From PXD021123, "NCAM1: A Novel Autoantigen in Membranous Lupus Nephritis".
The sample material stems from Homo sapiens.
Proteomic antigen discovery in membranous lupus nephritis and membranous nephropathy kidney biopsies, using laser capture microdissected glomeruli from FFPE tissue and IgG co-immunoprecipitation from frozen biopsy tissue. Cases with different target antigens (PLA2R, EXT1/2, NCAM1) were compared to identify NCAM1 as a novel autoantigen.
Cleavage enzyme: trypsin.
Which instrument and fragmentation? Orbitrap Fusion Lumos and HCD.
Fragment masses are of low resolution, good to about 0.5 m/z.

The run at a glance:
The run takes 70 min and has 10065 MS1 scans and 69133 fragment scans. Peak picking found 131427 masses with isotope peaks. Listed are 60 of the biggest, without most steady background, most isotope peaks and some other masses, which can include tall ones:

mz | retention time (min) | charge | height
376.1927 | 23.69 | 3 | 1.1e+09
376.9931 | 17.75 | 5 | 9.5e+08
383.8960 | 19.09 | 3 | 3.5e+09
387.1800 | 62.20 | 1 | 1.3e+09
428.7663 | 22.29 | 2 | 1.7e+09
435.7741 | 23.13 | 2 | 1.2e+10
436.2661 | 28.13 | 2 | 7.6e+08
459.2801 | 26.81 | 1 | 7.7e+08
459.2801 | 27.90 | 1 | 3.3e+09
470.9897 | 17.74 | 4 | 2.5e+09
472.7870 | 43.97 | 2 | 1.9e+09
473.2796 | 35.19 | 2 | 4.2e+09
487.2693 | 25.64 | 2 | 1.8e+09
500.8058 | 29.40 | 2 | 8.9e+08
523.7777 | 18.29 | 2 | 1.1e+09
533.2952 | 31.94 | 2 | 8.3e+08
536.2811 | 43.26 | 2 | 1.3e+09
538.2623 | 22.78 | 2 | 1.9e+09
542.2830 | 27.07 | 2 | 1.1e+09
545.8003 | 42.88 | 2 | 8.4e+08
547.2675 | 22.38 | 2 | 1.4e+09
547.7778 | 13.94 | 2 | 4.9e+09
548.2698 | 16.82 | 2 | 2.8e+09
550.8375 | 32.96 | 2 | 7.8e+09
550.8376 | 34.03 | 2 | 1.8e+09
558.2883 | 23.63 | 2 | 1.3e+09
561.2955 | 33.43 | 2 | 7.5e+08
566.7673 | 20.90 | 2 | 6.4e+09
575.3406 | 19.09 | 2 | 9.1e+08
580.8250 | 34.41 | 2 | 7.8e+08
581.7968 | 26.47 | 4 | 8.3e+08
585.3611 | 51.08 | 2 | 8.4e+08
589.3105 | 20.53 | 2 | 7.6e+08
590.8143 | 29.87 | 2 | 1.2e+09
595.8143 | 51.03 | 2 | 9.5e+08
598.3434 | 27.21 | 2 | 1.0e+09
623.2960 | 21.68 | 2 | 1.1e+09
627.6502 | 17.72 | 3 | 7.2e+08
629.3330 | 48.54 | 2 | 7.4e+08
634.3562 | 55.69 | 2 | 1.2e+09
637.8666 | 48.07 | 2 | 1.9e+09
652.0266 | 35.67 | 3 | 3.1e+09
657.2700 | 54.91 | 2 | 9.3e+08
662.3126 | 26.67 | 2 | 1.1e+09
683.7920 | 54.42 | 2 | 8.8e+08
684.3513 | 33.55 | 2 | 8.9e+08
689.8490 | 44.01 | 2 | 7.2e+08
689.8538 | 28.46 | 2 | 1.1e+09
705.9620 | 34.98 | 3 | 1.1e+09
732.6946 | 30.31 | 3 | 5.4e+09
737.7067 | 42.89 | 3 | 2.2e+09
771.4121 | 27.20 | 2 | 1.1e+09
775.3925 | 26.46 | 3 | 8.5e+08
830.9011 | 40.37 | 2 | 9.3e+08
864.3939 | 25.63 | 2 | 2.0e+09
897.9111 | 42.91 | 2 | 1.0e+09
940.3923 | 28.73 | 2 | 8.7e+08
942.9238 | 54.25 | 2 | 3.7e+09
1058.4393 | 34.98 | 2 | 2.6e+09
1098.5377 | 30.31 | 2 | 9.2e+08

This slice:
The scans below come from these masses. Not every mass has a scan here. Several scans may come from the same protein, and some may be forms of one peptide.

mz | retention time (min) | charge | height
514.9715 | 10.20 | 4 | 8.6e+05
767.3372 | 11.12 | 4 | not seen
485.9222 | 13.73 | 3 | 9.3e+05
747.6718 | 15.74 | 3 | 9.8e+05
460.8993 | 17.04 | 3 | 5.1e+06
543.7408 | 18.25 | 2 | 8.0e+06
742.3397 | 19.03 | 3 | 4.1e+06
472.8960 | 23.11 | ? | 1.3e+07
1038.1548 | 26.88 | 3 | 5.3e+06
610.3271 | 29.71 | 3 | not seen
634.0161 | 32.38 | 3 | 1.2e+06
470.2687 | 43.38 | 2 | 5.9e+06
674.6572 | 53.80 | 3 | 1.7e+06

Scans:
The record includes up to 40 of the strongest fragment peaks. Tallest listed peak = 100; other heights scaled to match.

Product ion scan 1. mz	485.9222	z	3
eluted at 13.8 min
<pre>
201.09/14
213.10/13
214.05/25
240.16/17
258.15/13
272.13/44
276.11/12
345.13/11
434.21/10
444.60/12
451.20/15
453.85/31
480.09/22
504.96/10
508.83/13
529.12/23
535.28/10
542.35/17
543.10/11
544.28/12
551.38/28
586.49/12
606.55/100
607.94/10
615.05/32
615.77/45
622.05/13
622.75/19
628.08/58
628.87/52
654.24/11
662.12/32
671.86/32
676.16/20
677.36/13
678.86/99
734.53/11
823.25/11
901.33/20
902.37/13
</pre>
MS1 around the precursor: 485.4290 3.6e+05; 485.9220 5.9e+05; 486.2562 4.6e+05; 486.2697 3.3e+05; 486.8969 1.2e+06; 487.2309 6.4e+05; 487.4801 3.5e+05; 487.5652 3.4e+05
Explained peaks:
276.11: y2 +EK
662.12: y5 +PEC[Carbamidomethyl]
901.33: y7 +PK[Methyl]
451.20: y7++
551.38: y9++ +EA
615.77: y10++ +Q
671.86: y11++ +I
258.15: y2-H2O
480.09: precursor-H2O+++
902.37: y7 M+1
Proposed sequence: LIQEAPK[Methyl]PEC[Carbamidomethyl]EK
Confidence in the match: 65%
Next best: LIQEAPKPE[Methyl]C[Carbamidomethyl]EK, 15%

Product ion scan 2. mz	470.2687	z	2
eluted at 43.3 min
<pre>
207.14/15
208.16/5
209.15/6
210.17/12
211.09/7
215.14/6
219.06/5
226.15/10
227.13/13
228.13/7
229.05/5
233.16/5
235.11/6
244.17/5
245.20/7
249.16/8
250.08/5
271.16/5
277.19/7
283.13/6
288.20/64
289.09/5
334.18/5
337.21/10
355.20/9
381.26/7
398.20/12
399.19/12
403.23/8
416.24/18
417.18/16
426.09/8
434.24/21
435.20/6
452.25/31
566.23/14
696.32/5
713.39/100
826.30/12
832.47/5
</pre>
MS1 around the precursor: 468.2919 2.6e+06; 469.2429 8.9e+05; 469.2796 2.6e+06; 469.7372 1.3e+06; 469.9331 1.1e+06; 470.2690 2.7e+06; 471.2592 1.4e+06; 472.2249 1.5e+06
Explained peaks:
288.20: y2 +LR
403.23: y3 +D
566.23: y4 +Y
713.39: y5 +F
826.30: y6 +I
227.13: b2 +LI
271.16: y2-NH3
696.32: y5-NH3
209.15: b2-H2O
210.17: b2-NH3
Proposed sequence: LIFYDLR
Confidence in the match: 90%

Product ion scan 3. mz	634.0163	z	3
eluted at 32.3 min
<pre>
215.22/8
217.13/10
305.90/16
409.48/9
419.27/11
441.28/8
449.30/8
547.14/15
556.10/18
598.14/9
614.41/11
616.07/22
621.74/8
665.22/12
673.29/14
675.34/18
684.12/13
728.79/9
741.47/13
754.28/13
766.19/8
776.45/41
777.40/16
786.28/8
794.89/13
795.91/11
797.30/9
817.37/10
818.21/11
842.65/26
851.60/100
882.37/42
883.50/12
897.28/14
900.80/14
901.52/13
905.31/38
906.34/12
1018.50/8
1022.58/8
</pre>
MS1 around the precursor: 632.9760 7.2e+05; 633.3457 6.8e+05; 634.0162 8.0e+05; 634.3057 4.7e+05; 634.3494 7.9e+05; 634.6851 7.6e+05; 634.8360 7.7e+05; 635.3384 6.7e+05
Explained peaks:
305.90: y2 +MR
419.27: y3 +L
547.14: y4 +Q
675.34: y5 +Q
776.45: y6 +T
905.31: y7 +E
1018.50: y8 +I
794.89: y13++
851.60: y14++ +L
900.80: y15++ +V
754.28: b7
882.37: b8 +Q
741.47: b13++
777.40: y6 M+1
883.50: b8 M+1
906.34: y7 M+1
Proposed sequence: VVLNK[Methyl]ADQIETQQLMR
Confidence in the match: 75%
Next best: VVLNKAD[Methyl]QIETQQLMR, 15%

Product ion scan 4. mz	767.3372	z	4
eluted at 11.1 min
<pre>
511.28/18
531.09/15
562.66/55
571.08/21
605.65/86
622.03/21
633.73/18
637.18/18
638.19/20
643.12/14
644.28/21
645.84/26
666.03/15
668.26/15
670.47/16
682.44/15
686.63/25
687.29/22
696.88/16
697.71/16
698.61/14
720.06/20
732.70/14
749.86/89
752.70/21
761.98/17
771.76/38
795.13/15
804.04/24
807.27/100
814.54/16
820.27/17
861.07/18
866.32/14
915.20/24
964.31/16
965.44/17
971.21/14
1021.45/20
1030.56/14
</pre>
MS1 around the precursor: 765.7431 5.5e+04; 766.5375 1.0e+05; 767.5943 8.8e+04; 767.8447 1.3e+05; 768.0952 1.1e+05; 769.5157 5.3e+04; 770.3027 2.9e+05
Explained peaks: none
Proposed sequence: none found

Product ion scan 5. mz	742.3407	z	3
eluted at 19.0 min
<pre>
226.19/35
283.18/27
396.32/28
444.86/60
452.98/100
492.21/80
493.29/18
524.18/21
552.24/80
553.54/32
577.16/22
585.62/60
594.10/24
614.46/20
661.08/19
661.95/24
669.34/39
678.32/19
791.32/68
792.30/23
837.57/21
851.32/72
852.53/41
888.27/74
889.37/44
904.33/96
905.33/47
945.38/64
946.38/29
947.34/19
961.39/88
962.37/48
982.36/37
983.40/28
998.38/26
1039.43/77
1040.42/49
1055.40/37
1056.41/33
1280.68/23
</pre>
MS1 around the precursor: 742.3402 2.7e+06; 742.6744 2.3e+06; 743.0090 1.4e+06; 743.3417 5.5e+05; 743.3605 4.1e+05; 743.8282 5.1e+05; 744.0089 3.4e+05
Explained peaks:
492.21: y4
678.32: y6 +GE
791.32: y7 +P[Oxidation]
396.32: y7++
888.27: y8 +P
444.86: y8++
945.38: y9 +G
585.62: y11++ +PQ
614.46: y12++ +G
837.57: y16++
552.24: b6
851.32: b9 +P[Oxidation]GE
998.38: b10 +M[Oxidation]
1055.40: b11 +G
1280.68: b13 +PQ
669.34: b14++ +G
283.18: a3
524.18: a6
493.29: y4 M+1
792.30: y7 M+1
889.37: y8 M+1
946.38: y9 M+1
Proposed sequence: RGPP[Oxidation]GAP[Oxidation]GEM[Oxidation]GPQGPP[Oxidation]GEP[Oxidation]GFR
Confidence in the match: 25%
Next best: RGPP[Oxidation]GAP[Oxidation]GEMGP[Oxidation]QGPP[Oxidation]GEP[Oxidation]GFR, 10%

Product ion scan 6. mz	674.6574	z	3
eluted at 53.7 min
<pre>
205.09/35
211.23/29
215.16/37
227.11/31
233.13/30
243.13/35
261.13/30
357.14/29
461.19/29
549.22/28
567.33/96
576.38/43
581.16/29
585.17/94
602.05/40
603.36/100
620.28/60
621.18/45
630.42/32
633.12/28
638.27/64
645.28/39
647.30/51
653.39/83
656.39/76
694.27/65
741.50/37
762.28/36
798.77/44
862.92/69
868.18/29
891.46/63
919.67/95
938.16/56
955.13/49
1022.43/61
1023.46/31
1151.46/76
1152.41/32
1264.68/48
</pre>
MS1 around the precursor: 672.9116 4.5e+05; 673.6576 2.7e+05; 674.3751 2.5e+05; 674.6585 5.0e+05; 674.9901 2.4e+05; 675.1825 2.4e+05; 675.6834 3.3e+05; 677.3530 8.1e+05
Explained peaks: none
Proposed sequence: no confident match

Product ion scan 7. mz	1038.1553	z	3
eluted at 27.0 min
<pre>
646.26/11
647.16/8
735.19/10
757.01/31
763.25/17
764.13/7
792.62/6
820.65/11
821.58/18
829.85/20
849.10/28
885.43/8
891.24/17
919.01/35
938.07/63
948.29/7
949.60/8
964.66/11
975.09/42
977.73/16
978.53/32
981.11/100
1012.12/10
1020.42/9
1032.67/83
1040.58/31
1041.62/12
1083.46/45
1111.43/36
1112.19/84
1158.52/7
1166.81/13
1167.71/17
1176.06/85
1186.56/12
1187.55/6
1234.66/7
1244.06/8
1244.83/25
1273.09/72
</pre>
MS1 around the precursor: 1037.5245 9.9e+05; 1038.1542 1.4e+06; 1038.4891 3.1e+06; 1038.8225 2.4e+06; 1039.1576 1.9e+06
Explained peaks:
646.26: y6
1186.56: y12
792.62: y16++
820.65: y17++ +G
885.43: y18++ +E
949.60: y19++ +Q
977.73: y20++ +G
1111.43: y23++ +GPI
1176.06: y24++ +Q
1244.06: y25++ +H
829.85: y25+++
1273.09: y26++ +G
919.01: y28+++ +PI
938.07: y29+++ +G
981.11: y30+++ +E
763.25: b8
891.24: b9 +Q
948.29: b10 +G
1158.52: b12 +PI
1020.42: b21++
1083.46: y22++ or b23-H2O++
764.13: b8 M+1
Proposed sequence: GDEGPIGHQGPIGQEGAP[Oxidation]GRP[Oxidation]GSP[Oxidation]GLP[Oxidation]GMP[Oxidation]GR
Confidence in the match: 25%

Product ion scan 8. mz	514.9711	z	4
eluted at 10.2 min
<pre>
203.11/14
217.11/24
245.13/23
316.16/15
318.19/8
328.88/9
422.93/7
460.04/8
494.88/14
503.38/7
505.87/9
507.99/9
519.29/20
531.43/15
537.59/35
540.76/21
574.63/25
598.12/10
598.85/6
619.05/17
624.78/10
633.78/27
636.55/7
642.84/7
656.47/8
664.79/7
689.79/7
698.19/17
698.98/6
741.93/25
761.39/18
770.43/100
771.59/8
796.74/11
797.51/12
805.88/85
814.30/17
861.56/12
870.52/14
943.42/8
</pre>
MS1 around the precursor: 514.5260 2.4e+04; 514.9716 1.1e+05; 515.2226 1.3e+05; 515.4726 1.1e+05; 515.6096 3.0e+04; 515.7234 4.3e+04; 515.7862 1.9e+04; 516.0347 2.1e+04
Explained peaks:
519.29: y4
656.47: y5 +H
328.88: y5++
814.30: y7 +GT
943.42: y8 +E
540.76: y9++ +H
598.12: y10++ +D
633.78: y11++ +A
698.19: y12++ +E
741.93: y13++ +S
770.43: y14++ +G
805.88: y15++ +A
537.59: y15+++
870.52: y16++ +E
619.05: y17+++ +D
642.84: y18+++ +A
203.11: b2 +MA
318.19: b3 +D
624.78: y11-H2O++
861.56: y16-H2O++
Proposed sequence: MADEAGSEADHEGTHSTK[Formyl]R
Confidence in the match: 75%
Next best: MADEAGSEADHEGTHS[Formyl]TKR, 10%; MADEAGSEADHEGTHST[Formyl]KR, 5%

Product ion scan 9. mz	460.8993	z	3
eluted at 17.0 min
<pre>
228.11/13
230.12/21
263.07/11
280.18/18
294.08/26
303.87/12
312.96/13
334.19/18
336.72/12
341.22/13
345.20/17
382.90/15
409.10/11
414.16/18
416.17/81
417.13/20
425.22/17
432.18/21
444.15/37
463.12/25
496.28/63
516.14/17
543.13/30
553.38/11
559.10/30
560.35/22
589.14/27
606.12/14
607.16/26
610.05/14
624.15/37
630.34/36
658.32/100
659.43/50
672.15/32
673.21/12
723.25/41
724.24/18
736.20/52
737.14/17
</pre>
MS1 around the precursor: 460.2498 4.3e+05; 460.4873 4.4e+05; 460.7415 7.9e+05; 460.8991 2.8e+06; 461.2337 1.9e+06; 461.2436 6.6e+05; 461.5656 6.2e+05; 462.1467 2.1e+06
Explained peaks: none
Proposed sequence: unidentified

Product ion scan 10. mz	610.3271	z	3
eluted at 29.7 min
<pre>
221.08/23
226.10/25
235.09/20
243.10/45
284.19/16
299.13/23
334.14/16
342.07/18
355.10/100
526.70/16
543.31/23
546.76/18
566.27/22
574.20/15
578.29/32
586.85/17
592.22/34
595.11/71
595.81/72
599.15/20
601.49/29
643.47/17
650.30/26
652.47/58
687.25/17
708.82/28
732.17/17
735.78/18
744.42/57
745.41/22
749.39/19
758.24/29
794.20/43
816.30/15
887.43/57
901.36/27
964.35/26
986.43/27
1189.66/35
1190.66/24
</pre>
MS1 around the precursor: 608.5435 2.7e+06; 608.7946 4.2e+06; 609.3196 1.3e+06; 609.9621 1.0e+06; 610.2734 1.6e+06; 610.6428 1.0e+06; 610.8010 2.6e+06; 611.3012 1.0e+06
Explained peaks:
650.30: y5
749.39: y6 +V
964.35: y8 +NT
546.76: y9++ +Q
1189.66: y10 +P
595.81: y10++
652.47: y11++ +N
708.82: y12++ +L
744.42: y13++ +A
794.20: y14++ +V
243.10: b2 +NQ
342.07: b3 +V
299.13: y2-H2O
643.47: y11-H2O++
226.10: b2-NH3
1190.66: y10 M+1
Proposed sequence: NQVALNPQNTVFDAK[Methyl]R
Confidence in the match: 75%
Next best: NQVALNPQNTVFD[Methyl]AKR, 15%

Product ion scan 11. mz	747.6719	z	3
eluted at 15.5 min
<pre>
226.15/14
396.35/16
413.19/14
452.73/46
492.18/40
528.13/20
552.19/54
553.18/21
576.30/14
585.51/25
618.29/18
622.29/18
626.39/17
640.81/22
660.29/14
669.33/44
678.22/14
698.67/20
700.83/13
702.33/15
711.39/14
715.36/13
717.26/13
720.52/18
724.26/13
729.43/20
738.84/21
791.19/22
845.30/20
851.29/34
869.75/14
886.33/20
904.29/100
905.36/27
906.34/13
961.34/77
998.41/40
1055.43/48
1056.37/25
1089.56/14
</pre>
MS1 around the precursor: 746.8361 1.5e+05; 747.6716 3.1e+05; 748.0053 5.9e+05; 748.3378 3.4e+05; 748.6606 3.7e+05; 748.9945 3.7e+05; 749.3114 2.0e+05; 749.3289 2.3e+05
Explained peaks:
492.18: y4
678.22: y6 +GE
791.19: y7 +P[Oxidation]
396.35: y7++
904.29: y8 +P[Oxidation]
452.73: y8++
961.34: y9 +G
622.29: y12++ +GPQ
845.30: y16++
552.19: b6
851.29: b9 +P[Oxidation]GE
998.41: b10 +M[Oxidation]
1055.43: b11 +G
528.13: b11++
640.81: b13++ +PQ
669.33: b14++ +G
886.33: y8-H2O
660.29: b14-H2O++ or y6-H2O
717.26: b15-NH3++ or b15-H2O++
553.18: b6 M+1
905.36: y8 M+1
1056.37: b11 M+1
Proposed sequence: RGPP[Oxidation]GAP[Oxidation]GEM[Oxidation]GPQGP[Oxidation]P[Oxidation]GEP[Oxidation]GFR
Confidence in the match: 35%

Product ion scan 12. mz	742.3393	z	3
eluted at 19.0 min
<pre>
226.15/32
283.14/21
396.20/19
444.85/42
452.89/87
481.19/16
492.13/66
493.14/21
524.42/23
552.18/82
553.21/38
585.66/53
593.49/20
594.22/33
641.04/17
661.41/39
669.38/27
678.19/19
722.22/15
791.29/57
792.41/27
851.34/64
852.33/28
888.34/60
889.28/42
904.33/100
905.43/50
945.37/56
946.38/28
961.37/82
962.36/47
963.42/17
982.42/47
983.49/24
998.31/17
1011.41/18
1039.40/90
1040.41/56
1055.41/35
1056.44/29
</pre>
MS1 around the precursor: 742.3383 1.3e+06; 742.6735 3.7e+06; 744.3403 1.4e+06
Explained peaks:
492.13: y4
678.19: y6 +GE
791.29: y7 +P[Oxidation]
888.34: y8 +P
444.85: y8++
945.37: y9 +G
594.22: y11++ +P[Oxidation]Q
481.19: b5
552.18: b6 +A
722.22: b8 +P[Oxidation]G
851.34: b9 +E
982.42: b10 +M
1039.40: b11 +G
641.04: b13++ +P[Oxidation]Q
669.38: b14++ +G
283.14: a3
1011.41: a11
396.20: a4 or y7++
493.14: y4 M+1
553.21: b6 M+1
792.41: y7 M+1
852.33: b9 M+1
889.28: y8 M+1
946.38: y9 M+1
983.49: b10 M+1
1040.41: b11 M+1
Proposed sequence: RGPP[Oxidation]GAP[Oxidation]GEMGP[Oxidation]QGPP[Oxidation]GEP[Oxidation]GFR
Confidence in the match: 45%
Next best: RGPP[Oxidation]GAP[Oxidation]GEM[Oxidation]GPQGPP[Oxidation]GEP[Oxidation]GFR, 20%

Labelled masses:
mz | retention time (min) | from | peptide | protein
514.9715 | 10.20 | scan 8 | MADEAGSEADHEGTHSTK[Formyl]R (site uncertain) | FGA
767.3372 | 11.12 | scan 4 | not assigned | -
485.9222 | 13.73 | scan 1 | LIQEAPK[Methyl]PEC[Carbamidomethyl]EK (uncertain) | C4BPB, if the peptide is right
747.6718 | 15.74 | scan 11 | RGPP[Oxidation]GAP[Oxidation]GEM[Oxidation]GPQGP[Oxidation]P[Oxidation]GEP[Oxidation]GFR (only a guess) | COL4A2, if the peptide is right
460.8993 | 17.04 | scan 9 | not assigned | -
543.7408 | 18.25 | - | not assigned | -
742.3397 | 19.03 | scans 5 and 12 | RGPP[Oxidation]GAP[Oxidation]GEMGP[Oxidation]QGPP[Oxidation]GEP[Oxidation]GFR (only a guess) | COL4A2, if the peptide is right
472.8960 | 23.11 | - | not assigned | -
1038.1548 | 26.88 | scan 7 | GDEGPIGHQGPIGQEGAP[Oxidation]GRP[Oxidation]GSP[Oxidation]GLP[Oxidation]GMP[Oxidation]GR (only a guess) | COL4A2, if the peptide is right
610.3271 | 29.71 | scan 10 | NQVALNPQNTVFDAK[Methyl]R (site uncertain) | HSPA1A
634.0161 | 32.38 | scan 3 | VVLNK[Methyl]ADQIETQQLMR (site uncertain) | EHD3 (or a close relative)
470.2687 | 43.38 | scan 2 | LIFYDLR | KARS1 (or a close relative)
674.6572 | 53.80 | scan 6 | not assigned | -